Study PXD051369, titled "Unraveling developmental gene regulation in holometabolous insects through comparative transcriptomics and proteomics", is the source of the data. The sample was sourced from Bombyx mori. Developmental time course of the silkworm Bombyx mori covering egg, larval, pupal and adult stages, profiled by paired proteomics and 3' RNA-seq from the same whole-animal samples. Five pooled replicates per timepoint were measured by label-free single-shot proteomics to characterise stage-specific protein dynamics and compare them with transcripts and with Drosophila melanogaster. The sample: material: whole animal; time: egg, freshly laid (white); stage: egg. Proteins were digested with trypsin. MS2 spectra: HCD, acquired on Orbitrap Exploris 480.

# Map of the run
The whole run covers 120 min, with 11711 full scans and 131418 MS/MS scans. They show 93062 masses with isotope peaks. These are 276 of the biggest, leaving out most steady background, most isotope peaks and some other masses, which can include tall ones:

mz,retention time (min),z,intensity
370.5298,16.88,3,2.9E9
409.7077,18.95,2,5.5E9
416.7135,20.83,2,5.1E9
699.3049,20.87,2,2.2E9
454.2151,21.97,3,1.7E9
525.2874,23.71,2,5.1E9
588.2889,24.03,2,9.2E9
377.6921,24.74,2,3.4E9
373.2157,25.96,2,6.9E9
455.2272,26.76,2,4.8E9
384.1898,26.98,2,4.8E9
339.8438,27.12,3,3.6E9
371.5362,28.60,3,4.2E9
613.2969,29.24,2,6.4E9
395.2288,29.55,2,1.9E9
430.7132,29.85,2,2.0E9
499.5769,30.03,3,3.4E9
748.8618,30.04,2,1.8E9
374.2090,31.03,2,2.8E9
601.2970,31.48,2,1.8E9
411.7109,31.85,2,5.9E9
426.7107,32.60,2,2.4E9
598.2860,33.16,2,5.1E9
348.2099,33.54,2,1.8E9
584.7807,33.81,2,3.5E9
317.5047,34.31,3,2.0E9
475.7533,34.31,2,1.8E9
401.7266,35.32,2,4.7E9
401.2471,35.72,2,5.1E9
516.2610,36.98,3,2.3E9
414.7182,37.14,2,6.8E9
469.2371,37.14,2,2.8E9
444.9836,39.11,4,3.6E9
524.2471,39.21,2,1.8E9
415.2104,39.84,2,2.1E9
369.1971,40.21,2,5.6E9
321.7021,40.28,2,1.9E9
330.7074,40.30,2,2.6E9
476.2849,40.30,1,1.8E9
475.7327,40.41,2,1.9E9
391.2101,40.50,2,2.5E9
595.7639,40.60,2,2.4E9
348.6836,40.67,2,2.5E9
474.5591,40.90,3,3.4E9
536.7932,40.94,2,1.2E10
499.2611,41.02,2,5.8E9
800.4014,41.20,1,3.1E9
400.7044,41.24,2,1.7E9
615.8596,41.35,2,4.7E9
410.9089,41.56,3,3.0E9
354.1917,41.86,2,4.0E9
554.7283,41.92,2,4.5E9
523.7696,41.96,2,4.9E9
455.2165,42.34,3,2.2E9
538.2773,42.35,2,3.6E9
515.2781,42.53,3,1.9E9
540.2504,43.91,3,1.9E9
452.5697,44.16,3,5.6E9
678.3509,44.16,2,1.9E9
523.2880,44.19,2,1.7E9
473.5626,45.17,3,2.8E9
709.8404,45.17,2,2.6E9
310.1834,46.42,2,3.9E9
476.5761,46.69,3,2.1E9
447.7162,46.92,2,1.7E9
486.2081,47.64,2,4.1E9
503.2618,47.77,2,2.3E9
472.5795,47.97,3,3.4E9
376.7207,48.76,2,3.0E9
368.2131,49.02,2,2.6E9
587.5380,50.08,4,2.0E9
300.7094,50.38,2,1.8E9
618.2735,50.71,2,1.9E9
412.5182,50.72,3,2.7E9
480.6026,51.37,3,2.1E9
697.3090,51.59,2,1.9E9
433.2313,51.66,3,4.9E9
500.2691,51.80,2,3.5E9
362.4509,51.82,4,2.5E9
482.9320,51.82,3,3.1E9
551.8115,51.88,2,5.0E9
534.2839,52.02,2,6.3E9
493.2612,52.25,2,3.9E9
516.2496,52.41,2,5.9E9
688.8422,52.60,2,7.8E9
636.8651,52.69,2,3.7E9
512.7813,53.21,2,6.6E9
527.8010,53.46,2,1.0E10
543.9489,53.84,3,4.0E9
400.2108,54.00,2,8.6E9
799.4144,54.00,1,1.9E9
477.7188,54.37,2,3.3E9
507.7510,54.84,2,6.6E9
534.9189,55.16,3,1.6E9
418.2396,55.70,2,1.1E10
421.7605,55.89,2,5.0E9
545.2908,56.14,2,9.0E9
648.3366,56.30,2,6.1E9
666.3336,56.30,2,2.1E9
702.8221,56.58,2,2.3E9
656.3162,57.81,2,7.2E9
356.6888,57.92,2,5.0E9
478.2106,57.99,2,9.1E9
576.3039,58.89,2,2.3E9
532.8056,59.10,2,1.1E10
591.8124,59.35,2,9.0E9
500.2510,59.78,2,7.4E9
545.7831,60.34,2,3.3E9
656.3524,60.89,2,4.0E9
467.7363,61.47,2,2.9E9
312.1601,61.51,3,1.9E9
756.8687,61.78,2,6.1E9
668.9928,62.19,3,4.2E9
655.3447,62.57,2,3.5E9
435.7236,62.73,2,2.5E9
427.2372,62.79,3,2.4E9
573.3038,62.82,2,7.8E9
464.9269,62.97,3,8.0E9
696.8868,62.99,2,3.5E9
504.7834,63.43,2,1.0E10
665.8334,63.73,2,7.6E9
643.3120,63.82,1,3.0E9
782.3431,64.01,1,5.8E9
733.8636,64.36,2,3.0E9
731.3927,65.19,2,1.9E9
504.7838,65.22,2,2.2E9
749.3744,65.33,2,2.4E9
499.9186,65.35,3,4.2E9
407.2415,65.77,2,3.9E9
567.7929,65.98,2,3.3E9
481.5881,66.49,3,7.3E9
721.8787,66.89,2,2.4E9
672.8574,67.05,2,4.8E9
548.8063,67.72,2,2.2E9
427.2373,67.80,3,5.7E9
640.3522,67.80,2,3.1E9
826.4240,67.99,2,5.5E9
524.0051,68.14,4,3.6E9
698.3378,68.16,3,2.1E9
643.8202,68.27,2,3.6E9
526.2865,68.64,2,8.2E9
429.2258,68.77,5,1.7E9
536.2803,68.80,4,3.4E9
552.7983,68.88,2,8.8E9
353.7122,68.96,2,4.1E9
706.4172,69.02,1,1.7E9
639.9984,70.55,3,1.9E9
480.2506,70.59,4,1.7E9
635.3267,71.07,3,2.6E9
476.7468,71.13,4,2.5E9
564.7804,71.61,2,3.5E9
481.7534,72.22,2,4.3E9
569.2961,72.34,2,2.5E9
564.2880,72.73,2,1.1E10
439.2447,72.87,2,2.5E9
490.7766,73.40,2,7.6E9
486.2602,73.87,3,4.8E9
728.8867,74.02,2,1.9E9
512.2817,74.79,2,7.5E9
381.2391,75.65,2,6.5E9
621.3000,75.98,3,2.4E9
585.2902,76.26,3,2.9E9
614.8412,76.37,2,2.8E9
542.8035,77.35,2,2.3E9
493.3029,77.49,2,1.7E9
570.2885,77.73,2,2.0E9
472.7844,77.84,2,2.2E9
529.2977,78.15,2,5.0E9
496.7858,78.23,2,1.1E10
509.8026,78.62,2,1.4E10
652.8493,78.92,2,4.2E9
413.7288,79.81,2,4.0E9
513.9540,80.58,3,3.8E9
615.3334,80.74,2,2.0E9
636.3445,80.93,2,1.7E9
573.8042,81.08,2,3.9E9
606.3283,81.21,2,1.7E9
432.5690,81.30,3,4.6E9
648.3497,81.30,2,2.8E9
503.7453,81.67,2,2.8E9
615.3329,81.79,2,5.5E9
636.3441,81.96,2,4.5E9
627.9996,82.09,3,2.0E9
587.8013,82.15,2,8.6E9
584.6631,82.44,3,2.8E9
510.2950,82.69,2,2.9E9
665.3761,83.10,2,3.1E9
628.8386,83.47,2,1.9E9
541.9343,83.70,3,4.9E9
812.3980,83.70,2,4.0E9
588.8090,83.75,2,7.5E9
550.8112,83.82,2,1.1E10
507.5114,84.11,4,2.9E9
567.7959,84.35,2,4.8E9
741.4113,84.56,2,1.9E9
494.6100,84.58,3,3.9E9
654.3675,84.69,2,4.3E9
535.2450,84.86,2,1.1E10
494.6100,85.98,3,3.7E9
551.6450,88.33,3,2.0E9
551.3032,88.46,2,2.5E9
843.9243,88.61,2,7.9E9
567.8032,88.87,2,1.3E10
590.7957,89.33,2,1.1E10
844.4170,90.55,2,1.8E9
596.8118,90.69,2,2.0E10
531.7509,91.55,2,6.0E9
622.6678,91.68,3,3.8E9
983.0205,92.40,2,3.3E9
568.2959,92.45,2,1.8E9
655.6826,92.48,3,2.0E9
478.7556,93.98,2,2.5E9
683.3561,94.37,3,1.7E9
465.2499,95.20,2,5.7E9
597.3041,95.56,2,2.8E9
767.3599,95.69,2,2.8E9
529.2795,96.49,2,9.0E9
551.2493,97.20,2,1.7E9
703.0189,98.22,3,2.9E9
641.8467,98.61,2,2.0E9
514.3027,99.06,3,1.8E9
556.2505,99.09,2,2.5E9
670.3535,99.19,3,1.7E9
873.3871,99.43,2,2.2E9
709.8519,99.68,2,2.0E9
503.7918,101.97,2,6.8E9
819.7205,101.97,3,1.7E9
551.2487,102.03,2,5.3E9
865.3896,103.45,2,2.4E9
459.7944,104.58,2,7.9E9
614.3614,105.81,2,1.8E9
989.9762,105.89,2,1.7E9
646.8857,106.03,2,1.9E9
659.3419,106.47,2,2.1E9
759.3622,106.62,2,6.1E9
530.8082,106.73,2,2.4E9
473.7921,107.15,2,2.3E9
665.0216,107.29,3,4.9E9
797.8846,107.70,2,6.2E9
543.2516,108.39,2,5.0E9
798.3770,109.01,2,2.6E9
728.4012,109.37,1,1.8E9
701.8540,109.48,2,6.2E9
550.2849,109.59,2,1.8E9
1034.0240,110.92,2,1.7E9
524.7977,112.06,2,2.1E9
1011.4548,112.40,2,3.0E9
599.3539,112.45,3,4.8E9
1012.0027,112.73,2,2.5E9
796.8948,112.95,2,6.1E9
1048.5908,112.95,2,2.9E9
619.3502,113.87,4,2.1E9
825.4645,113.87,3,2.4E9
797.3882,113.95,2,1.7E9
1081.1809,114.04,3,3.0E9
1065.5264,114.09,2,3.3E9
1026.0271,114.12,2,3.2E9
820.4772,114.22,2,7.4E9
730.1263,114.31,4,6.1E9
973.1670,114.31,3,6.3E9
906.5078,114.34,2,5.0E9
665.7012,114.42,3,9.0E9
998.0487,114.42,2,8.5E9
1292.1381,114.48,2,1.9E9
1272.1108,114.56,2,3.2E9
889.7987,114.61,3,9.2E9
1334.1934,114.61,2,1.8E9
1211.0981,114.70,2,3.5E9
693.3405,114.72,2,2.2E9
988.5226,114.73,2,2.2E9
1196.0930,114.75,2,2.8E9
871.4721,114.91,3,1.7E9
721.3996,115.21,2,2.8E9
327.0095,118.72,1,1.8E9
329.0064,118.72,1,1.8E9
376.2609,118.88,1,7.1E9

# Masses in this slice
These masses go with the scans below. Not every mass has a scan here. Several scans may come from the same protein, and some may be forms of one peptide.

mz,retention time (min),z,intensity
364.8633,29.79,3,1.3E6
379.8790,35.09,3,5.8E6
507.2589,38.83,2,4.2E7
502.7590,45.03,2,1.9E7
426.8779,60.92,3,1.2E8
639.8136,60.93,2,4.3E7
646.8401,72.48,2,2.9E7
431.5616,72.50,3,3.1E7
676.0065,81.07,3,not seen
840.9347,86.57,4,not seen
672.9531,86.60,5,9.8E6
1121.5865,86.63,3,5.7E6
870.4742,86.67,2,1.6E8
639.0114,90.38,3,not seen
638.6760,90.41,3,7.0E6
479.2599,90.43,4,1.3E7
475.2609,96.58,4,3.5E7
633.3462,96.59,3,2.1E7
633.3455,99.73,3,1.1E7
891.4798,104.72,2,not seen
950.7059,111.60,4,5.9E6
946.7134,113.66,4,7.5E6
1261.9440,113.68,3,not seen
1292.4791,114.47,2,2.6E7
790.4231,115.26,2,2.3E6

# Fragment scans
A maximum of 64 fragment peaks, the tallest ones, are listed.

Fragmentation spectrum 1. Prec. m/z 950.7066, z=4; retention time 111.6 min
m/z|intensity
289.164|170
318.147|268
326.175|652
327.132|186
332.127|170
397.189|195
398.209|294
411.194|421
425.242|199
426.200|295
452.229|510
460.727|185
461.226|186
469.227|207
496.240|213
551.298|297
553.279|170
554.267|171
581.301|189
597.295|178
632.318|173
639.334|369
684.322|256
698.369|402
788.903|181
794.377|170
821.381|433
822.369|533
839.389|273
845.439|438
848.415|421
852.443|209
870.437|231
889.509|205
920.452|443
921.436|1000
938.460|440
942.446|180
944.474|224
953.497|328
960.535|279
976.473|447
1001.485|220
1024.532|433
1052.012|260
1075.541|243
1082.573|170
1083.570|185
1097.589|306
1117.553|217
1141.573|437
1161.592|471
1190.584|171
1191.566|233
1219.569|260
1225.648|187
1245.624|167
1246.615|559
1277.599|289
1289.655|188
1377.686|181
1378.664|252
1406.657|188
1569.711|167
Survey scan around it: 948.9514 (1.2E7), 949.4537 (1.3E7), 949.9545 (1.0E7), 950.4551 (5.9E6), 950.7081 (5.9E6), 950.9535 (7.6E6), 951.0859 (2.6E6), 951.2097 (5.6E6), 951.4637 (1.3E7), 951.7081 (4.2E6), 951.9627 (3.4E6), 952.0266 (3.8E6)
Candidate: QTNVQMHVPVEVGDYTDFYSSLQHATNVGIM(ox)FR 99%
Source protein: Fumarylacetoacetase (693082, Q2F699)
Annotated peaks: {"326.175": "internal-PVE", "327.132": "b3-NH3", "411.194": "b7-H2O 2+", "425.242": "internal-VPVE", "426.200": "b4-NH3", "460.727": "b8-H2O 2+", "461.226": "b8-NH3 2+", "469.227": "y3", "496.240": "internal-VQMH", "553.279": "b5-H2O", "554.267": "b5-NH3", "581.301": "y10 2+", "597.295": "internal-PVEVGD", "632.318": "b11 2+", "639.334": "y5", "684.322": "b6-H2O", "788.903": "y14 2+", "794.377": "y20 3+", "821.381": "b7-H2O", "822.369": "b7-NH3", "839.389": "b7", "852.443": "y7", "870.437": "y15 2+", "920.452": "b8-H2O", "921.436": "b8-NH3", "938.460": "b8", "953.497": "y8", "960.535": "y9-CH4SO", "1001.485": "y17 2+", "1024.532": "y9", "1052.012": "y18 2+", "1097.589": "y10-CH4SO", "1117.553": "b10-NH3", "1161.592": "y10", "1219.569": "y21 2+", "1225.648": "y11-CH4SO", "1245.624": "b11-H2O", "1289.655": "y11"}

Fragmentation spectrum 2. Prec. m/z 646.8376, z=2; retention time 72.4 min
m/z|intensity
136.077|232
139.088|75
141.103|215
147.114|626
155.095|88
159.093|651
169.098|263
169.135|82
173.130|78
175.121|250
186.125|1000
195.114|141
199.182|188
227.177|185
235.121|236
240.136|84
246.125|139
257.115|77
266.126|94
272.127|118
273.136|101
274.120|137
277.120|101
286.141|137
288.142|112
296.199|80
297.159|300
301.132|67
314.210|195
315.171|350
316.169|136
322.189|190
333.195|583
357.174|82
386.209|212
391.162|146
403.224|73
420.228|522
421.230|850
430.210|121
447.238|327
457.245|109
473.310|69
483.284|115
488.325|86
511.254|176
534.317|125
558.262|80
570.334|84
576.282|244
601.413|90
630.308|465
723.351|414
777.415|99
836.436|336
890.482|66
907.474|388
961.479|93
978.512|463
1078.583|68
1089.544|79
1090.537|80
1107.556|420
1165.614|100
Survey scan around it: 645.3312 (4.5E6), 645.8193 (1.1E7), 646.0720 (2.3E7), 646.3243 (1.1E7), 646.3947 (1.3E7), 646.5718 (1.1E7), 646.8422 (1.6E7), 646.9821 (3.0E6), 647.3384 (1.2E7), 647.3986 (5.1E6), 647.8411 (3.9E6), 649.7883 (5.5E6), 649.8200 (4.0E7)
Candidate: GKEAALFENWK 99%
Source protein: Fumarylacetoacetase (693082, Q2F699)
Annotated peaks: {"147.114": "y1", "159.093": "Imm-W", "169.098": "b2-NH3", "186.125": "b2", "272.127": "internal-EAA", "273.136": "internal-NW-CO", "277.120": "internal-FE", "297.159": "b3-H2O", "301.132": "internal-NW", "315.171": "b3", "316.169": "y2-NH3", "333.195": "y2", "386.209": "b4", "391.162": "internal-FEN", "430.210": "y3-NH3", "447.238": "y3", "457.245": "b5", "570.334": "b6", "576.282": "y4", "723.351": "y5", "836.436": "y6", "907.474": "y7", "961.479": "y8-NH3", "978.512": "y8", "1089.544": "y9-H2O", "1090.537": "y9-NH3", "1107.556": "y9"}

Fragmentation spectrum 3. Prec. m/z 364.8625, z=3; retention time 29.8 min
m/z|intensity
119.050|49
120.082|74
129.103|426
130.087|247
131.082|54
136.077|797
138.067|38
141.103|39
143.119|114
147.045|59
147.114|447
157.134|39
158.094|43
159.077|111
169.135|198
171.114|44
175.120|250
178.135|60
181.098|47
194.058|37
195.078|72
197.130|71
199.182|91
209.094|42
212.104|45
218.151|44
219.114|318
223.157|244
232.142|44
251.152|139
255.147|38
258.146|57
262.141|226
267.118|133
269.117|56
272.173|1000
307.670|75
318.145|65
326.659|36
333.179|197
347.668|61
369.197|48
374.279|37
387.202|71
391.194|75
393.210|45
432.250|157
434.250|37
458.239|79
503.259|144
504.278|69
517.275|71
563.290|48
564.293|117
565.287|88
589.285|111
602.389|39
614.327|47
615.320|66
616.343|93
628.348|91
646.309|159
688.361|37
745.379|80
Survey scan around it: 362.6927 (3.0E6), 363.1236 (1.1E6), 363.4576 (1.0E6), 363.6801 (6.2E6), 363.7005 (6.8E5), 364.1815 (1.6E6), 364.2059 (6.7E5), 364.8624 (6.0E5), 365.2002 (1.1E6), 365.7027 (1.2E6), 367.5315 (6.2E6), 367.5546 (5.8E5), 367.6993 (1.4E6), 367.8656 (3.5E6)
Candidate: HLPVGYH(cam)GR 60%
Source protein: Fumarylacetoacetase (693082, Q2F699), if the peptide is right
Annotated peaks: {"136.077": "Imm-Y", "158.094": "y1-NH3", "175.120": "y1", "223.157": "a2", "232.142": "y2", "251.152": "b2", "589.285": "y4", "646.309": "y5", "745.379": "y6"}

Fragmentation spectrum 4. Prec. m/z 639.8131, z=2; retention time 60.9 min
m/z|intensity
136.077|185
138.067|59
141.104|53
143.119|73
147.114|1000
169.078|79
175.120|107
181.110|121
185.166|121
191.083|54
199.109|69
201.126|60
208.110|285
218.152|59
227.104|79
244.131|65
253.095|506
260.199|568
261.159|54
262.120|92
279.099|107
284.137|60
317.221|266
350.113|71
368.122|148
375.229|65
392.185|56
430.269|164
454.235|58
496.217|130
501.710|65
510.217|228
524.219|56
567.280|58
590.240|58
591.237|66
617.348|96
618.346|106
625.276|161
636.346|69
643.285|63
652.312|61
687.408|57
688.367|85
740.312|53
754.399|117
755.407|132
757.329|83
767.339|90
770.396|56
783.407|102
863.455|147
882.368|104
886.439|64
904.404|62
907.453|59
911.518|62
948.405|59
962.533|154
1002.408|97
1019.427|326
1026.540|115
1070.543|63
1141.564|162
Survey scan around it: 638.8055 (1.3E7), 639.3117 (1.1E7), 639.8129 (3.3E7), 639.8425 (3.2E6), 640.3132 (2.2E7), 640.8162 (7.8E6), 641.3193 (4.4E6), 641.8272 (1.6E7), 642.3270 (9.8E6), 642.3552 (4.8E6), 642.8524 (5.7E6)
Candidate: HDDKFNFDIK 99%
Source protein: Fumarylacetoacetase (693082, Q2F699)
Annotated peaks: {"147.114": "y1", "244.131": "internal-DK", "253.095": "b2", "260.199": "y2", "262.120": "internal-FN", "350.113": "b3-H2O", "368.122": "b3", "375.229": "y3", "496.217": "b4", "501.710": "b8-NH3 2+", "510.217": "b8 2+", "524.219": "internal-FNFD", "625.276": "b5-H2O", "636.346": "y5", "643.285": "b5", "740.312": "b6-NH3", "757.329": "b6", "783.407": "y6", "904.404": "b7", "911.518": "y7", "1002.408": "b8-NH3", "1019.427": "b8", "1026.540": "y8", "1141.564": "y9"}

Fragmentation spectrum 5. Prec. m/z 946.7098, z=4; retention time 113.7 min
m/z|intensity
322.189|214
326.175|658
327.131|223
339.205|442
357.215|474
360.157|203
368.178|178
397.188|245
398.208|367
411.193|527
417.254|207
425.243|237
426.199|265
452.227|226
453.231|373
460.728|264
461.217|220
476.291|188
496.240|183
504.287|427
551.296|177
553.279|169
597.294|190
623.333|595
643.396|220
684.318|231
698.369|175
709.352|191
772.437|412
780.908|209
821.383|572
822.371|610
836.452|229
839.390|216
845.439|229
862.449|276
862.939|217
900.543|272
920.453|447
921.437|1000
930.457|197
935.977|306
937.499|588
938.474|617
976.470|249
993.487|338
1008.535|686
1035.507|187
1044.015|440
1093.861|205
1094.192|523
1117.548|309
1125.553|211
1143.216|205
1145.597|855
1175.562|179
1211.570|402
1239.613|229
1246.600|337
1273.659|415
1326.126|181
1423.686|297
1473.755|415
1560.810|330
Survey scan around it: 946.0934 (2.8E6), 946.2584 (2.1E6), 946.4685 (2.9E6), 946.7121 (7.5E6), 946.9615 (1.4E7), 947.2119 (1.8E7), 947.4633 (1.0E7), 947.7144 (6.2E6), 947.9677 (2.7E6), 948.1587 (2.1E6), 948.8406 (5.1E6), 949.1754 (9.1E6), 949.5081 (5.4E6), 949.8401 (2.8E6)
Compared with scan 1, this peptide measures about 15.99 Da lighter. Shared peaks include scan 1's b7. Moved by the same mass: that scan's y3 to 453.231, y5 to 623.333, y7 to 836.452, y8 to 937.499, y9 to 1008.535.
Candidate: QTNVQMHVPVEVGDYTDFYSSLQHATNVGIMFR 99%
Source protein: Fumarylacetoacetase (693082, Q2F699)
Annotated peaks: {"322.189": "y2", "326.175": "internal-PVE", "327.131": "b3-NH3", "368.178": "internal-MHV", "411.193": "b7-H2O 2+", "425.243": "internal-VPVE", "426.199": "b4-NH3", "453.231": "y3", "460.728": "b8-H2O 2+", "461.217": "b8-NH3 2+", "496.240": "internal-VQMH", "553.279": "b5-H2O", "597.294": "internal-PVEVGD", "623.333": "y5", "684.318": "b6-H2O", "780.908": "y14 2+", "821.383": "b7-H2O", "822.371": "b7-NH3", "836.452": "y7", "839.390": "b7", "862.449": "y15 2+", "920.453": "b8-H2O", "921.437": "b8-NH3", "935.977": "y16 2+", "937.499": "y8", "993.487": "y17 2+", "1008.535": "y9", "1035.507": "b9", "1044.015": "y18 2+", "1117.548": "b10-NH3", "1125.553": "y19 2+", "1145.597": "y10", "1211.570": "y21 2+", "1246.600": "b11-NH3", "1273.659": "y11", "1423.686": "y25 2+", "1560.810": "y14"}

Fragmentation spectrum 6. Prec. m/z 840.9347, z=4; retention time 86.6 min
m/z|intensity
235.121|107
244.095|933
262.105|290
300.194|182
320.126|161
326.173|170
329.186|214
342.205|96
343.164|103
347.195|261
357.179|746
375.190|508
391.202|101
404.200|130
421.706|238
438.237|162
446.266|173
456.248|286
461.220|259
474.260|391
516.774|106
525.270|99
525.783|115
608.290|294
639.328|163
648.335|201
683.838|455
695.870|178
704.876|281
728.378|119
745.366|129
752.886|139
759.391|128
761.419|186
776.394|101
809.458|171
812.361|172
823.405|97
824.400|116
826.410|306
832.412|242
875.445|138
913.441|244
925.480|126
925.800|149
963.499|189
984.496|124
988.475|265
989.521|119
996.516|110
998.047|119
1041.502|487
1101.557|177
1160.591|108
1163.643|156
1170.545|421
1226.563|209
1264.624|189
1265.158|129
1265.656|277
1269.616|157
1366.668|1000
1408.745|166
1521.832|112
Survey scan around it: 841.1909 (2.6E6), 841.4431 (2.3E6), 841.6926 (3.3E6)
Candidate: SSSIVISGTPIHRPYGQTLPVEGAAPHFGPC(cam)K 90%
Source protein: Fumarylacetoacetase (693082, Q2F699)
Annotated peaks: {"235.121": "internal-PH", "244.095": "b3-H2O", "262.105": "b3", "300.194": "internal-SIV", "326.173": "internal-PVE", "343.164": "internal-SGTP", "347.195": "a4", "357.179": "b4-H2O", "375.190": "b4", "404.200": "y3", "421.706": "y7 2+", "446.266": "a5", "456.248": "b5-H2O", "461.220": "y4", "474.260": "b5", "525.270": "internal-PVEGAA", "608.290": "y5", "683.838": "y13 2+", "913.441": "y8", "925.480": "y26 3+", "998.047": "b19 2+", "1041.502": "y10", "1170.545": "y11", "1265.158": "y23 2+", "1265.656": "y23 2+ isotope", "1269.616": "y12", "1366.668": "y13"}

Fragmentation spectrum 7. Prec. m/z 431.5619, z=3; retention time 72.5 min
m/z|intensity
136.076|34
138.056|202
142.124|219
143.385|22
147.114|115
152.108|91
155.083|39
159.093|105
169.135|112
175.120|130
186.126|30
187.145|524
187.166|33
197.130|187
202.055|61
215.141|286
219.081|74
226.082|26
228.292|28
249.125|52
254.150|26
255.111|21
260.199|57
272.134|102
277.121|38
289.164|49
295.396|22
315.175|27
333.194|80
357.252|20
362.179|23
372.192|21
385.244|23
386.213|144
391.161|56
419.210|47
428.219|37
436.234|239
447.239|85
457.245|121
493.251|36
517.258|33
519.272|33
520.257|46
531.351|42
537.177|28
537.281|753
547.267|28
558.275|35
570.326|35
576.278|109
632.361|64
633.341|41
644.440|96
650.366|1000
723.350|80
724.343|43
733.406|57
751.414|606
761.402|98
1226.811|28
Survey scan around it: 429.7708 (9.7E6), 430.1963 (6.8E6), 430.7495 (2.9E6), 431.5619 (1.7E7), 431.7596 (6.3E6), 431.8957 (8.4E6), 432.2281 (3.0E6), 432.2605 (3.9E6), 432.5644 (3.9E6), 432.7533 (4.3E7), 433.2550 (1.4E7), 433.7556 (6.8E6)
Same neutral mass as scan 2, at another charge and at about the same time. Shared peaks include scan 2's b2, b5, b6, y1, y2, y3, y4 and y5.
Candidate: GKEAALFENWK 90%
Source protein: Fumarylacetoacetase (693082, Q2F699)
Annotated peaks: {"147.114": "y1", "159.093": "Imm-W", "186.126": "b2", "333.194": "y2", "362.179": "y5 2+", "447.239": "y3", "457.245": "b5", "558.275": "y4-H2O", "570.326": "b6", "576.278": "y4", "723.350": "y5"}

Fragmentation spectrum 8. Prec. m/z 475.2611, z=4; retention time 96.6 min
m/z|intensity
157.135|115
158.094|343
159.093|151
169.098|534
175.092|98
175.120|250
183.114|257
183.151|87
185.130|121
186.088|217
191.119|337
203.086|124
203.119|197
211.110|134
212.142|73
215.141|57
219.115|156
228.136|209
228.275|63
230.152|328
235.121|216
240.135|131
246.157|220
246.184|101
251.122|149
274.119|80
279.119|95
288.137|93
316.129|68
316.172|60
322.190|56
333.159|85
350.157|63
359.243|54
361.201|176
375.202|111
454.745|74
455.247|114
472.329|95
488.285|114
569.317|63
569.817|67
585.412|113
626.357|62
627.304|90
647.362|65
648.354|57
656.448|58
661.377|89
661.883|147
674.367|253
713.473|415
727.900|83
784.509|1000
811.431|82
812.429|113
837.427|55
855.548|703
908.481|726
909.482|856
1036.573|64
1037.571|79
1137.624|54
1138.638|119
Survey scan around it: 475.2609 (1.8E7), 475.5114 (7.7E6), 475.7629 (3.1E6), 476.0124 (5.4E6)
Candidate: LNAFMALTKPHWIEAR 99%
Source protein: Fumarylacetoacetase (693082, Q2F699)
Annotated peaks: {"158.094": "y1-NH3", "159.093": "Imm-W", "175.120": "y1", "211.110": "b2-NH3", "228.136": "b2", "246.157": "y2", "316.172": "internal-MAL", "333.159": "internal-NAF", "350.157": "internal-AFM", "375.202": "y3", "454.745": "y7 2+", "488.285": "y4", "569.317": "y9 2+", "569.817": "y9 2+ isotope", "661.377": "y11 2+", "674.367": "y5", "811.431": "y6", "908.481": "y7", "1036.573": "y8", "1037.571": "y8 isotope", "1137.624": "y9"}

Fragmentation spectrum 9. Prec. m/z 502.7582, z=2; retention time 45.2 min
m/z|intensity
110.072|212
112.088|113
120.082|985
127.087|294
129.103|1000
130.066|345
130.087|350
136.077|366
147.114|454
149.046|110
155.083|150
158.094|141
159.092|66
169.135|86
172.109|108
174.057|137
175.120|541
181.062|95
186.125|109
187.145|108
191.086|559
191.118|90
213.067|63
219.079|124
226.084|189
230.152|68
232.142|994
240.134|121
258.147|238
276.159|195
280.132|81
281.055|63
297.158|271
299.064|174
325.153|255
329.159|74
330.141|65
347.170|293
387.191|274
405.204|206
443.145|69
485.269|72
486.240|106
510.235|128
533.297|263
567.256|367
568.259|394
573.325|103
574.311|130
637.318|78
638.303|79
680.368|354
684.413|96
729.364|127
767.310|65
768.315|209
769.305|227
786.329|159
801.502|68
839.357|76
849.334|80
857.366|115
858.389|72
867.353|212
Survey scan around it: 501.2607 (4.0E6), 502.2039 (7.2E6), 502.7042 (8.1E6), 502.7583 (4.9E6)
Candidate: (pyro)-QNVFKEEK 99%
Source protein: Fumarylacetoacetase (693082, Q2F699)
Annotated peaks: {"120.082": "Imm-F", "129.103": "y1-H2O", "130.087": "y1-NH3", "147.114": "y1", "226.084": "b2", "258.147": "y2-H2O", "276.159": "y2", "297.158": "a3", "325.153": "b3", "387.191": "y3-H2O", "405.204": "y3", "533.297": "y4", "680.368": "y5", "729.364": "b6"}

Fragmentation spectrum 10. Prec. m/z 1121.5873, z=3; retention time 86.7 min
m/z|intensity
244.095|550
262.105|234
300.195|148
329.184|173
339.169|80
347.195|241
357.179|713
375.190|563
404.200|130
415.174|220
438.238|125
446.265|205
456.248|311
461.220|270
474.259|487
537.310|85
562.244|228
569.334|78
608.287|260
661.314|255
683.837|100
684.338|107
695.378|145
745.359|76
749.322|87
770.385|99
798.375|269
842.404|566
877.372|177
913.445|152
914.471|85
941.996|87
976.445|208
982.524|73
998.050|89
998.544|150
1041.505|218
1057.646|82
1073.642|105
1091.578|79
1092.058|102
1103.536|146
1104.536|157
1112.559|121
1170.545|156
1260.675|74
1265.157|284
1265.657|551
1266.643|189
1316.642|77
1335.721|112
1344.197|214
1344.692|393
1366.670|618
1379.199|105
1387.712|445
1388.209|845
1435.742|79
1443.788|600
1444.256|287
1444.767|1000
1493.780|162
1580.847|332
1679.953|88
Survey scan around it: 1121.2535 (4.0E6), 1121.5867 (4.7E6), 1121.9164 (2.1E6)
Candidate: SSSIVISGTPIHRPYGQTLPVEGAAPHFGPC(cam)K via the M+2 peak 99%
Source protein: Fumarylacetoacetase (693082, Q2F699)
Annotated peaks: {"244.095": "b3-H2O", "262.105": "b3", "300.195": "internal-SIV", "347.195": "a4", "357.179": "b4-H2O", "375.190": "b4", "404.200": "y3", "446.265": "a5", "456.248": "b5-H2O", "461.220": "y4", "474.259": "b5", "569.334": "b6-H2O", "608.287": "y5", "683.837": "y13 2+", "684.338": "y13 2+ isotope", "745.359": "y6", "842.404": "y7", "913.445": "y8", "998.050": "b19 2+", "998.544": "b19 2+ isotope", "1041.505": "y10", "1170.545": "y11", "1265.157": "y23 2+", "1265.657": "y23 2+ isotope", "1344.197": "y25 2+", "1344.692": "y25 2+ isotope", "1366.670": "y13", "1379.199": "y26-NH3 2+", "1387.712": "y26 2+", "1388.209": "y26 2+ isotope", "1435.742": "y27-NH3 2+", "1444.256": "y27 2+", "1444.767": "y27 2+ isotope", "1493.780": "y28 2+"}

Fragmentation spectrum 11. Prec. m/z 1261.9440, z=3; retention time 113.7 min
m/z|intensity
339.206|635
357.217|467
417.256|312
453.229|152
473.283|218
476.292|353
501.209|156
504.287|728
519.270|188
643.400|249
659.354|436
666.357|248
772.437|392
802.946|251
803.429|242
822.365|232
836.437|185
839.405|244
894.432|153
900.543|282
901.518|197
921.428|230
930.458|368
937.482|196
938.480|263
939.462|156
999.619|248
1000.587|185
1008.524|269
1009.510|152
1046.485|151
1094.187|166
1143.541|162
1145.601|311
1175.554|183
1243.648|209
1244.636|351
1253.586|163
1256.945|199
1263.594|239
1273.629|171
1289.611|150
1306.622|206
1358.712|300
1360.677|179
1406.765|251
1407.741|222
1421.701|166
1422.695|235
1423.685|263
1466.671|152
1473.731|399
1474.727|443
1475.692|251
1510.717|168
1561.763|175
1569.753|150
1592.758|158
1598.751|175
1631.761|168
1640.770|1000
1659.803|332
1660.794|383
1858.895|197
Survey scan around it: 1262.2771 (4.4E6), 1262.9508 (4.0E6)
The same neutral mass as scan 5, at another charge and at about the same time. The peaks in common include scan 5's y3, y7, y8, y9, y10 and y25 2+.
Candidate: QTNVQMHVPVEVGDYTDFYSSLQHATNVGIMFR 90%
Source protein: Fumarylacetoacetase (693082, Q2F699)
Annotated peaks: {"453.229": "y3", "822.365": "b7-NH3", "836.437": "y7", "921.428": "b8-NH3", "937.482": "y8", "1008.524": "y9", "1145.601": "y10", "1263.594": "b11", "1273.629": "y11", "1423.685": "y25 2+", "1473.731": "y13", "1474.727": "y13 isotope", "1598.751": "y28-NH3 2+"}

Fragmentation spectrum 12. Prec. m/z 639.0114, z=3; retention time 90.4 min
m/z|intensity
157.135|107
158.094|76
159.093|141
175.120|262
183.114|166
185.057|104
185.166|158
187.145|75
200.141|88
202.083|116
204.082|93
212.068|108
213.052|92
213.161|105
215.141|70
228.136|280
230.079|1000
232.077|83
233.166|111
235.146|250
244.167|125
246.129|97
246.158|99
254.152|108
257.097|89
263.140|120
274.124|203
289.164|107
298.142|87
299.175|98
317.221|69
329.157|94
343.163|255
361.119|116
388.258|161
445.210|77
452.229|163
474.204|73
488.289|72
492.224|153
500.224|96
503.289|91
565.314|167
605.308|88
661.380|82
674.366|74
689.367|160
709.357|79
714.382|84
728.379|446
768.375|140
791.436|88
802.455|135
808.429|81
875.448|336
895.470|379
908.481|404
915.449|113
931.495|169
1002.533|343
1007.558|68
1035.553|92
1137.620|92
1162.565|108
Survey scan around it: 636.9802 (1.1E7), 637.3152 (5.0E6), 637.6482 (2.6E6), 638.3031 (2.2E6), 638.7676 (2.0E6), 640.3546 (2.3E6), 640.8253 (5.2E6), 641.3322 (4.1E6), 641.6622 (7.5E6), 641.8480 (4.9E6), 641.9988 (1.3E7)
Candidate: LNAFM(ox)ALTKPHWIEAR via the M+1 peak 99%
Source protein: Fumarylacetoacetase (693082, Q2F699)
Annotated peaks: {"158.094": "y1-NH3", "159.093": "Imm-W", "175.120": "y1", "200.141": "a2", "228.136": "b2", "246.158": "y2", "299.175": "b3", "488.289": "y4", "661.380": "y11 2+", "674.366": "y5", "808.429": "y13 2+", "908.481": "y7", "1137.620": "y9"}

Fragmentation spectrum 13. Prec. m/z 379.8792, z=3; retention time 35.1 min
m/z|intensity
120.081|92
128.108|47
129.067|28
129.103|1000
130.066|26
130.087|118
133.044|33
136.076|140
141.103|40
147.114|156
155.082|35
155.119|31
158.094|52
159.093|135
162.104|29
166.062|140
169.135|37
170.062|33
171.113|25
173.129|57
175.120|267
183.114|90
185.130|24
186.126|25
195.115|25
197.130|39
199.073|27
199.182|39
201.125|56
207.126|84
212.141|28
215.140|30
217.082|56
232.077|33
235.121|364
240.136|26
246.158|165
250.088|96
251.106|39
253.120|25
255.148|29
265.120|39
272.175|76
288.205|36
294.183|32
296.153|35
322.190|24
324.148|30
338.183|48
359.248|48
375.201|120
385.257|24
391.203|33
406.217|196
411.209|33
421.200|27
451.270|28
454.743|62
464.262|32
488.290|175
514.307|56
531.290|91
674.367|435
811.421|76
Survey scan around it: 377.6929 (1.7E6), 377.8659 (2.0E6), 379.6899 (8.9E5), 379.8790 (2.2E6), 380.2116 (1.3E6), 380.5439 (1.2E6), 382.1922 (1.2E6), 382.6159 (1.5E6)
Relative to scan 8, the neutral mass is about 760.40 Da lighter. The peaks in common include scan 8's y1, y2, y3, y4, y5, y6 and y7 2+.
Candidate: TKPHWIEAR 99%
Source protein: Fumarylacetoacetase (693082, Q2F699)
Annotated peaks: {"158.094": "y1-NH3", "159.093": "Imm-W", "175.120": "y1", "212.141": "b2-H2O", "246.158": "y2", "375.201": "y3", "406.217": "y6 2+", "421.200": "internal-PHW", "454.743": "y7 2+", "464.262": "b4", "488.290": "y4", "674.367": "y5", "811.421": "y6"}

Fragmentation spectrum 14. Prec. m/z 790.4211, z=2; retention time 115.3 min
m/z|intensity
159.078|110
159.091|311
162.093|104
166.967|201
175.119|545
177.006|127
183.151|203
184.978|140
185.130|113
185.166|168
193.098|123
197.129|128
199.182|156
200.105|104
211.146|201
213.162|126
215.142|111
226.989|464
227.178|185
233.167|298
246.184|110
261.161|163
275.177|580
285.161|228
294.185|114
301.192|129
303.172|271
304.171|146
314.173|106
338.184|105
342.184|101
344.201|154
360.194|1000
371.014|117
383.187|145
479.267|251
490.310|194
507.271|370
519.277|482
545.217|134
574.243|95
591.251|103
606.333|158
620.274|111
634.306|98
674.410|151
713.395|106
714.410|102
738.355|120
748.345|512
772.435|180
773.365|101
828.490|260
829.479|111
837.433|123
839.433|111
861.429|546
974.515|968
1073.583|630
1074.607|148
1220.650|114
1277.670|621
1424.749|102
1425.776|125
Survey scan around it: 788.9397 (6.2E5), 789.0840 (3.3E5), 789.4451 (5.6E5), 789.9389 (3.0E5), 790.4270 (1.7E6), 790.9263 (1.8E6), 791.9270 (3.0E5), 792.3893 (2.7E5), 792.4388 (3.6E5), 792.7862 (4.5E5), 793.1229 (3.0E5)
Candidate: (ac)-IFGFVLLNDWSAR 85%
Source protein: Fumarylacetoacetase (693082, Q2F699)
Annotated peaks: {"159.078": "internal-SA", "159.091": "Imm-W", "175.119": "y1", "185.166": "internal-VL-CO", "199.182": "internal-LL-CO", "213.162": "internal-VL", "227.178": "internal-LL", "275.177": "a2", "285.161": "b2-H2O", "303.172": "b2", "304.171": "internal-GFV", "342.184": "b3-H2O", "360.194": "b3", "479.267": "a4", "507.271": "b4", "519.277": "y4", "606.333": "b5", "634.306": "y5", "748.345": "y6", "861.429": "y7", "974.515": "y8", "1073.583": "y9", "1220.650": "y10", "1277.670": "y11", "1424.749": "y12"}

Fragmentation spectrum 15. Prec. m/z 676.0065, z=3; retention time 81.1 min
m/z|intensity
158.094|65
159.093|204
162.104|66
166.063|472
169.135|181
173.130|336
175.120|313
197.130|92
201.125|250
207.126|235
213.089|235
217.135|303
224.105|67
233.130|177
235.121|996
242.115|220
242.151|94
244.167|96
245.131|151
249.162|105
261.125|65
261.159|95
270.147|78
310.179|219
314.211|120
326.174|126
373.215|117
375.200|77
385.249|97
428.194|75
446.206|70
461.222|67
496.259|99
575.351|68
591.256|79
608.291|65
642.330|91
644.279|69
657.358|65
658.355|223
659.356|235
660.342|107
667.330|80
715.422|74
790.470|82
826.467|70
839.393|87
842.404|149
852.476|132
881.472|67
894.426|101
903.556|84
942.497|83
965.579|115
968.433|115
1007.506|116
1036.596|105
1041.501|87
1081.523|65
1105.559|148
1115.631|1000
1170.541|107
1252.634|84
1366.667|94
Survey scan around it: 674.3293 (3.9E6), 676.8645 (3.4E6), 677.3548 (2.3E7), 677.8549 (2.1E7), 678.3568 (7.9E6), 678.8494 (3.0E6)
Compared with scan 6, the neutral mass is about 1334.71 Da lighter. Shared peaks include that scan's y4, y5, y10, y11 and y13.
Candidate: PYGQTLPVEGAAPHFGPC(cam)K 90%
Source protein: Fumarylacetoacetase (693082, Q2F699)
Annotated peaks: {"233.130": "a2", "261.125": "b2", "428.194": "b4-H2O", "446.206": "b4", "461.222": "y4", "608.291": "y5", "642.330": "b6-H2O", "660.342": "b6", "842.404": "y7", "1041.501": "y10", "1170.541": "y11", "1366.667": "y13"}

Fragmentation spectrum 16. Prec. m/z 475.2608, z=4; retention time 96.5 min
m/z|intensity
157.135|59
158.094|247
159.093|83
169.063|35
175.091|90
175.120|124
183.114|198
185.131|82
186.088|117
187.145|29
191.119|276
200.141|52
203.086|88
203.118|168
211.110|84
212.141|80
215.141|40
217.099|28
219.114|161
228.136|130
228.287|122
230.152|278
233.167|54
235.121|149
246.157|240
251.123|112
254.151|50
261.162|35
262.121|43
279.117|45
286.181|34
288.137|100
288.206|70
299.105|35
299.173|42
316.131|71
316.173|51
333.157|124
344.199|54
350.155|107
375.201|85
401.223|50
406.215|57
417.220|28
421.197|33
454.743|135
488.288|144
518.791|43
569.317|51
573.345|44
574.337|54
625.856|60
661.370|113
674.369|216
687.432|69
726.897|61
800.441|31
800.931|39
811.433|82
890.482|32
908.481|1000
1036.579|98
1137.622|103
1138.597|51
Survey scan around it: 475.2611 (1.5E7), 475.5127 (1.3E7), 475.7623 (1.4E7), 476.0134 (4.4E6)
The same precursor as scan 8 and at about the same time. The peaks in common include that scan's y5, y6, y7, y7 2+, y8, y9, y9 2+ and y11 2+.
Candidate: LNAFMALTKPHWIEAR 99%
Source protein: Fumarylacetoacetase (693082, Q2F699)
Annotated peaks: {"157.135": "internal-AL-CO", "158.094": "y1-NH3", "159.093": "Imm-W", "175.091": "internal-MA-CO", "175.120": "y1", "185.131": "internal-AL", "186.088": "internal-NA", "187.145": "internal-LT-CO", "191.119": "internal-AF-CO", "200.141": "a2", "203.086": "internal-MA", "211.110": "b2-NH3", "212.141": "internal-TK-H2O", "215.141": "internal-LT", "219.114": "internal-AF", "228.136": "b2", "230.152": "internal-TK", "235.121": "internal-PH", "246.157": "y2", "251.123": "internal-FM-CO", "279.117": "internal-FM", "299.173": "b3", "316.173": "internal-MAL", "333.157": "internal-NAF", "350.155": "internal-AFM", "375.201": "y3", "406.215": "y6 2+", "417.220": "internal-MALT", "454.743": "y7 2+", "488.288": "y4", "518.791": "y8 2+", "569.317": "y9 2+", "625.856": "y10 2+", "661.370": "y11 2+", "674.369": "y5", "726.897": "y12 2+", "800.441": "y13 2+", "811.433": "y6", "908.481": "y7", "1036.579": "y8", "1137.622": "y9"}

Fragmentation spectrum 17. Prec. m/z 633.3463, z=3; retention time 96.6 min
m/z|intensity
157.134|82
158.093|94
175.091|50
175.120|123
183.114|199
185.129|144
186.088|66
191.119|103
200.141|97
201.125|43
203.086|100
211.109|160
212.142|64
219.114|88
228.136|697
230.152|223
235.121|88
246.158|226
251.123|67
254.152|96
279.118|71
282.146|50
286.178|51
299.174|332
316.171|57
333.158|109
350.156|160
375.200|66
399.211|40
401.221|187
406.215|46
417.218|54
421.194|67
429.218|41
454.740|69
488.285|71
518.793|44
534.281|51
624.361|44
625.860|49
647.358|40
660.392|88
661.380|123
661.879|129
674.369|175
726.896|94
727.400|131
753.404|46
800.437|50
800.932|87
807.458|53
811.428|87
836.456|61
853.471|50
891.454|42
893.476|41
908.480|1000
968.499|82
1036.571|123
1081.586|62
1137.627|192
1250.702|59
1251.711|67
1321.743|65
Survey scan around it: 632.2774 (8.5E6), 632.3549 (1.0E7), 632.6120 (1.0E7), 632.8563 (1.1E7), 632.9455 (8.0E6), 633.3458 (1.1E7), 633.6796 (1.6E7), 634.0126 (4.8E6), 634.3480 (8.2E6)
Same neutral mass as scan 8, in a different charge state and at about the same time. The peaks in common include scan 8's y4, y5, y6, y7, y7 2+, y8, y9 and y11 2+.
Candidate: LNAFMALTKPHWIEAR 99%
Source protein: Fumarylacetoacetase (693082, Q2F699)
Annotated peaks: {"157.134": "internal-AL-CO", "158.093": "y1-NH3", "175.091": "internal-MA-CO", "175.120": "y1", "185.129": "internal-AL", "186.088": "internal-NA", "191.119": "internal-AF-CO", "200.141": "a2", "203.086": "internal-MA", "211.109": "b2-NH3", "212.142": "internal-TK-H2O", "219.114": "internal-AF", "228.136": "b2", "230.152": "internal-TK", "235.121": "internal-PH", "246.158": "y2", "251.123": "internal-FM-CO", "279.118": "internal-FM", "282.146": "b3-NH3", "286.178": "internal-ALT", "299.174": "b3", "316.171": "internal-MAL", "333.158": "internal-NAF", "350.156": "internal-AFM", "375.200": "y3", "406.215": "y6 2+", "417.218": "internal-MALT", "421.194": "internal-AFMA", "429.218": "b4-NH3", "454.740": "y7 2+", "488.285": "y4", "518.793": "y8 2+", "625.860": "y10 2+", "661.380": "y11 2+", "661.879": "y11 2+ isotope", "674.369": "y5", "726.896": "y12 2+", "727.400": "y12 2+ isotope", "753.404": "b13-H2O 2+", "800.437": "y13 2+", "800.932": "y13 2+ isotope", "811.428": "y6", "891.454": "y7-NH3", "908.480": "y7", "1036.571": "y8", "1137.627": "y9", "1250.702": "y10", "1251.711": "y10 isotope", "1321.743": "y11"}

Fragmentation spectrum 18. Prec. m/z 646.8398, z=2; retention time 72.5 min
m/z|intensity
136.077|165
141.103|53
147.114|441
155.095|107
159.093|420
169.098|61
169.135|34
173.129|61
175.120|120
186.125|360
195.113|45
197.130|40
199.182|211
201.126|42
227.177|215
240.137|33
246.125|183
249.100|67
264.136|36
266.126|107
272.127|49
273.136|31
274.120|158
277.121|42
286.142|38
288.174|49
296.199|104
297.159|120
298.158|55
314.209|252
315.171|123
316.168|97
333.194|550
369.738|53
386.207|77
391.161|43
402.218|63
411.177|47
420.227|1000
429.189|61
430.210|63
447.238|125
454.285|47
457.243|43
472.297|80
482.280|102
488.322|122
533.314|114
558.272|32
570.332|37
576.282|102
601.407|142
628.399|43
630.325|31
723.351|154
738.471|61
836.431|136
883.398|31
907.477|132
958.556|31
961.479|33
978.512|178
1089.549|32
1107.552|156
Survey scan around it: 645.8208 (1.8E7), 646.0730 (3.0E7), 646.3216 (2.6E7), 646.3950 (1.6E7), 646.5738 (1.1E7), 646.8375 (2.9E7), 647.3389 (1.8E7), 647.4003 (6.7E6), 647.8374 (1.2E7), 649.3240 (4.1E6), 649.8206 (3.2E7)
Same neutral mass as scan 7, at another charge and at about the same time. The peaks in common include that scan's b2, b5, b6, y1, y2, y3, y4 and y5.
Candidate: GKEAALFENWK 99%
Source protein: Fumarylacetoacetase (693082, Q2F699)
Annotated peaks: {"147.114": "y1", "159.093": "Imm-W", "169.098": "b2-NH3", "186.125": "b2", "272.127": "internal-EAA", "277.121": "internal-FE", "297.159": "b3-H2O", "315.171": "b3", "316.168": "y2-NH3", "333.194": "y2", "386.207": "b4", "391.161": "internal-FEN", "430.210": "y3-NH3", "447.238": "y3", "457.243": "b5", "558.272": "y4-H2O", "570.332": "b6", "576.282": "y4", "723.351": "y5", "836.431": "y6", "907.477": "y7", "961.479": "y8-NH3", "978.512": "y8", "1089.549": "y9-H2O", "1107.552": "y9"}
Further peaks fit a co-eluting peptide: HQYPVEEHTVATDDGYHLTVLR/4 at m/z 645.82, with y1 175.120, b2 266.126, b3 429.189, y4 488.322, y5 601.407, y6 738.471, b7 883.398, y8 958.556

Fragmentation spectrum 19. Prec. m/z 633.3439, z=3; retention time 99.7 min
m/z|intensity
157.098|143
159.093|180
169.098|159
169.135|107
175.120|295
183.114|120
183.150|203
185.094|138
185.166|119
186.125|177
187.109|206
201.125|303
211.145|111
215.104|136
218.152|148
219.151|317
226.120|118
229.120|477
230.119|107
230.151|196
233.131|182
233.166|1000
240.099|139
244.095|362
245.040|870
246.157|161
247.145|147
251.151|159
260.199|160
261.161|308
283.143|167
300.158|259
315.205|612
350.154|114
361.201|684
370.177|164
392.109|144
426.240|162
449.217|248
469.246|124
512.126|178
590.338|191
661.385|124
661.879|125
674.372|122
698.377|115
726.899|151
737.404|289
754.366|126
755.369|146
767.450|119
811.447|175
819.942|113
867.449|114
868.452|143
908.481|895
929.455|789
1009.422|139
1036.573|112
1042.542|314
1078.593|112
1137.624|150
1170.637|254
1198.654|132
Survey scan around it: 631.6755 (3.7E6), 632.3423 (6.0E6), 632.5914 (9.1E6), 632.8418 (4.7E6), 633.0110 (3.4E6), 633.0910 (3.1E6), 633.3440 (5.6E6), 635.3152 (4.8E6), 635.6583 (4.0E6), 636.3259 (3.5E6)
The same neutral mass as scan 16, at another charge, but 3 min later. Shared peaks include scan 16's y1, y2, y5, y7, y8, y9, y11 2+ and y12 2+.
Candidate: LNAFMALTKPHWIEAR 90%
Source protein: Fumarylacetoacetase (693082, Q2F699)
Annotated peaks: {"159.093": "Imm-W", "175.120": "y1", "246.157": "y2", "661.385": "y11 2+", "674.372": "y5", "726.899": "y12 2+", "908.481": "y7", "1036.573": "y8", "1137.624": "y9"}

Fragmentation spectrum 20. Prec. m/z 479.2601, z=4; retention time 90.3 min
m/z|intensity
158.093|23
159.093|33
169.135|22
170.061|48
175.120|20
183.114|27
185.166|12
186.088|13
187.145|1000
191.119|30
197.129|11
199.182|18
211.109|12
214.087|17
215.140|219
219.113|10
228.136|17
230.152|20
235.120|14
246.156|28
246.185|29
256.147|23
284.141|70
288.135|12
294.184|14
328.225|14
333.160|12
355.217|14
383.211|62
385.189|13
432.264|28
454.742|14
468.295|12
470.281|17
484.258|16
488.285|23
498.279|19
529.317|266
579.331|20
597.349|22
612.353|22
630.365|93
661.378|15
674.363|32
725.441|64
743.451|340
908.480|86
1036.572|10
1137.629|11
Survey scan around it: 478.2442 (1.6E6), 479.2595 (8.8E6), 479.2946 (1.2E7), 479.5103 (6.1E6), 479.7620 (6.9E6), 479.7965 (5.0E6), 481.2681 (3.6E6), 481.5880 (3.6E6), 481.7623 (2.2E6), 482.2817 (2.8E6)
Relative to scan 17, the neutral mass is about 15.99 Da heavier. Shared peaks include scan 17's y2, y4, y5, y7, y7 2+, y8, y9 and y11 2+.
Candidate: LNAFM(ox)ALTKPHWIEAR 90%
Source protein: Fumarylacetoacetase (693082, Q2F699)
Annotated peaks: {"158.093": "y1-NH3", "159.093": "Imm-W", "175.120": "y1", "211.109": "b2-NH3", "228.136": "b2", "246.156": "y2", "454.742": "y7 2+", "488.285": "y4", "661.378": "y11 2+", "674.363": "y5", "908.480": "y7", "1036.572": "y8", "1137.629": "y9"}
Further peaks fit a co-eluting peptide: TILTPWVK/2 at m/z 479.29, with b2 215.140, b3 328.225, y3 432.264, y4 529.317, y5 630.365, y6 743.451

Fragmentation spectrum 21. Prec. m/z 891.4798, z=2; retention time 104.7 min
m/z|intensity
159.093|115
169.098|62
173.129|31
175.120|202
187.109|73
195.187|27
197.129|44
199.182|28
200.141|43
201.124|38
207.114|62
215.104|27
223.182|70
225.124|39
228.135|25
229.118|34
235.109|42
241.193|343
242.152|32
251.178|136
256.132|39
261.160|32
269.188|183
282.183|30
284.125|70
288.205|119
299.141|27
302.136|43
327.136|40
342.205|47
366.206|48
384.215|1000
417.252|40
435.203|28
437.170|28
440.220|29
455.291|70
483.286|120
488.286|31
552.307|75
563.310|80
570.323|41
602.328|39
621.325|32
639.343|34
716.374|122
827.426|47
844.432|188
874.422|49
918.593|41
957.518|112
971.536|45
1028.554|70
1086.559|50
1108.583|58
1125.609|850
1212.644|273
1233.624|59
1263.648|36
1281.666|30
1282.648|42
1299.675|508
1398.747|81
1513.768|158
Candidate: (ac)-LLDVSSPALQNNAELR 80%
Source protein: Fumarylacetoacetase (693082, Q2F699), if the peptide is right
Annotated peaks: {"169.098": "internal-PA", "175.120": "y1", "187.109": "internal-VS", "201.124": "internal-LD-CO", "215.104": "internal-DV", "229.118": "internal-LD", "241.193": "a2", "242.152": "internal-LQ", "251.178": "b2-H2O", "256.132": "internal-SPA", "269.188": "b2", "282.183": "internal-PAL", "284.125": "internal-DVS-H2O", "288.205": "y2", "302.136": "internal-DVS", "366.206": "b3-H2O", "384.215": "b3", "417.252": "y3", "455.291": "a4", "483.286": "b4", "488.286": "y4", "552.307": "b5-H2O", "563.310": "y10 2+", "570.323": "b5", "602.328": "y5", "639.343": "b6-H2O", "716.374": "y6", "844.432": "y7", "957.518": "y8", "1028.554": "y9", "1108.583": "y10-NH3", "1125.609": "y10", "1212.644": "y11", "1281.666": "y12-H2O", "1282.648": "y12-NH3", "1299.675": "y12", "1398.747": "y13", "1513.768": "y14"}

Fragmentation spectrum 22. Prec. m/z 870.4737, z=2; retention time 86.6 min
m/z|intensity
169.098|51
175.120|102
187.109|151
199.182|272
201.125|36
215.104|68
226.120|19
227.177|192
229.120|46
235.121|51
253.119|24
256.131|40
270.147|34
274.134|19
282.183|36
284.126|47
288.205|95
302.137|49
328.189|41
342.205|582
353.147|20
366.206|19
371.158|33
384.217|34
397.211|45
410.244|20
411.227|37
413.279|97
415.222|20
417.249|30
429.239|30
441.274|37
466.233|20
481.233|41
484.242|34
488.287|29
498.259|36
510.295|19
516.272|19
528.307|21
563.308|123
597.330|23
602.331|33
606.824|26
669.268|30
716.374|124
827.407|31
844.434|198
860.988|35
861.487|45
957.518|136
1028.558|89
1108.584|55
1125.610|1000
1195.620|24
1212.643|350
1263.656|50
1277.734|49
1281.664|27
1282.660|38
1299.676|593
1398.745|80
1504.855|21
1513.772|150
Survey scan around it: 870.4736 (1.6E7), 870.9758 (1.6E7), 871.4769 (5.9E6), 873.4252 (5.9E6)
Candidate: LLDVSSPALQNNAELR 99%
Source protein: Fumarylacetoacetase (693082, Q2F699)
Annotated peaks: {"169.098": "internal-PA", "175.120": "y1", "187.109": "internal-VS", "199.182": "a2", "201.125": "internal-LD-CO", "215.104": "internal-DV", "227.177": "b2", "229.120": "internal-LD", "256.131": "internal-SPA", "282.183": "internal-PAL", "284.126": "internal-DVS-H2O", "288.205": "y2", "302.137": "internal-DVS", "328.189": "internal-LDV", "342.205": "b3", "410.244": "internal-PALQ", "413.279": "a4", "415.222": "internal-LDVS", "417.249": "y3", "441.274": "b4", "488.287": "y4", "510.295": "b5-H2O", "528.307": "b5", "563.308": "y10 2+", "597.330": "b6-H2O", "602.331": "y5", "606.824": "y11 2+", "716.374": "y6", "827.407": "y7-NH3", "844.434": "y7", "957.518": "y8", "1028.558": "y9", "1108.584": "y10-NH3", "1125.610": "y10", "1195.620": "y11-NH3", "1212.643": "y11", "1281.664": "y12-H2O", "1282.660": "y12-NH3", "1299.676": "y12", "1398.745": "y13", "1513.772": "y14"}

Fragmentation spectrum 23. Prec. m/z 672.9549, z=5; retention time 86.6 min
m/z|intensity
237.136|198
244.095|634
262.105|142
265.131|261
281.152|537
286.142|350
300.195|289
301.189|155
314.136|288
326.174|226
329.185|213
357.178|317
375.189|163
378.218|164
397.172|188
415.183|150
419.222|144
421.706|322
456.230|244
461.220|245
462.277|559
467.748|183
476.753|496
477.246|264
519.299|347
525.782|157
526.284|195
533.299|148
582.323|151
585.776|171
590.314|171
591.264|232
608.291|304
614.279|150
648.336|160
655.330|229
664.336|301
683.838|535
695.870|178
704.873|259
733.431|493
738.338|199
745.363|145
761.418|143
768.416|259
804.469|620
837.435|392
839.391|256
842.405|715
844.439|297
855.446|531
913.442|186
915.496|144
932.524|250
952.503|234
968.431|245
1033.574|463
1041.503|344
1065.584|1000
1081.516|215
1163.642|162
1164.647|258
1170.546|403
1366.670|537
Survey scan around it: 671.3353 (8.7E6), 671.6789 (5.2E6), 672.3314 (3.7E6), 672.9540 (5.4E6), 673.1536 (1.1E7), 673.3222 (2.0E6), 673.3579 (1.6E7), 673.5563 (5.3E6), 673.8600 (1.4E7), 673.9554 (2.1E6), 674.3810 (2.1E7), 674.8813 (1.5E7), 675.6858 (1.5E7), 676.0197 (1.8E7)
Same neutral mass as scan 6, at another charge and at about the same time. Recurring here: scan 6's y4, y5, y7 2+, y8, y10, y11, y13 and y13 2+.
Candidate: SSSIVISGTPIHRPYGQTLPVEGAAPHFGPC(cam)K 90%
Source protein: Fumarylacetoacetase (693082, Q2F699)
Annotated peaks: {"244.095": "b3-H2O", "262.105": "b3", "286.142": "internal-VEG", "300.195": "internal-SIV", "326.174": "internal-PVE", "357.178": "b4-H2O", "375.189": "b4", "421.706": "y7 2+", "456.230": "y13 3+", "461.220": "y4", "585.776": "y11 2+", "591.264": "y5-NH3", "608.291": "y5", "683.838": "y13 2+", "842.405": "y7", "913.442": "y8", "1041.503": "y10", "1170.546": "y11", "1366.670": "y13"}

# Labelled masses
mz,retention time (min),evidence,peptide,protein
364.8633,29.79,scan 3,HLPVGYH(cam)GR (uncertain),"Fumarylacetoacetase (Q2F699), if the peptide is right"
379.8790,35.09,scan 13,TKPHWIEAR,Fumarylacetoacetase (Q2F699)
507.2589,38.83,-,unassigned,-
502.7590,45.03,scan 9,(pyro)-QNVFKEEK,Fumarylacetoacetase (Q2F699)
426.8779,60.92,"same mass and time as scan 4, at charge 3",HDDKFNFDIK,Fumarylacetoacetase (Q2F699)
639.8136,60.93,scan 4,HDDKFNFDIK,Fumarylacetoacetase (Q2F699)
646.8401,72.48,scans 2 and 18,GKEAALFENWK,Fumarylacetoacetase (Q2F699)
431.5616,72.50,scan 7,GKEAALFENWK,Fumarylacetoacetase (Q2F699)
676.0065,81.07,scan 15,PYGQTLPVEGAAPHFGPC(cam)K,Fumarylacetoacetase (Q2F699)
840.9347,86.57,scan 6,SSSIVISGTPIHRPYGQTLPVEGAAPHFGPC(cam)K,Fumarylacetoacetase (Q2F699)
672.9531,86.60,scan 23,SSSIVISGTPIHRPYGQTLPVEGAAPHFGPC(cam)K,Fumarylacetoacetase (Q2F699)
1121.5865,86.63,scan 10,SSSIVISGTPIHRPYGQTLPVEGAAPHFGPC(cam)K via the M+2 peak,Fumarylacetoacetase (Q2F699)
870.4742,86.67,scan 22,LLDVSSPALQNNAELR,Fumarylacetoacetase (Q2F699)
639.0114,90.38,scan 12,LNAFM(ox)ALTKPHWIEAR via the M+1 peak,Fumarylacetoacetase (Q2F699)
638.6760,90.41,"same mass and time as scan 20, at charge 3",LNAFM(ox)ALTKPHWIEAR,Fumarylacetoacetase (Q2F699)
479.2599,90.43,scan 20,LNAFM(ox)ALTKPHWIEAR,Fumarylacetoacetase (Q2F699)
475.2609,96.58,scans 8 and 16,LNAFMALTKPHWIEAR,Fumarylacetoacetase (Q2F699)
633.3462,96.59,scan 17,LNAFMALTKPHWIEAR,Fumarylacetoacetase (Q2F699)
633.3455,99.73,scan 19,LNAFMALTKPHWIEAR,Fumarylacetoacetase (Q2F699)
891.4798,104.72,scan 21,(ac)-LLDVSSPALQNNAELR (uncertain),"Fumarylacetoacetase (Q2F699), if the peptide is right"
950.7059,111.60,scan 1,QTNVQMHVPVEVGDYTDFYSSLQHATNVGIM(ox)FR,Fumarylacetoacetase (Q2F699)
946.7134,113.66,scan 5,QTNVQMHVPVEVGDYTDFYSSLQHATNVGIMFR,Fumarylacetoacetase (Q2F699)
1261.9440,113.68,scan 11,QTNVQMHVPVEVGDYTDFYSSLQHATNVGIMFR,Fumarylacetoacetase (Q2F699)
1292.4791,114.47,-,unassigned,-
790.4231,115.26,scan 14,(ac)-IFGFVLLNDWSAR,Fumarylacetoacetase (Q2F699)

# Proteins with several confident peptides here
- Scans 1, 2, 4, 5, 6, 7, 8, 9, 10, 11, 12, 13, 14, 15, 16, 17, 18, 19, 20, 22 and 23: 10 peptides of Fumarylacetoacetase (693082, Q2F699). These scans cover residues 60-83, 89-104, 111-154, 164-195, 227-239 and 291-300 of its 423 residues. Scans 3 and 21 may belong here too.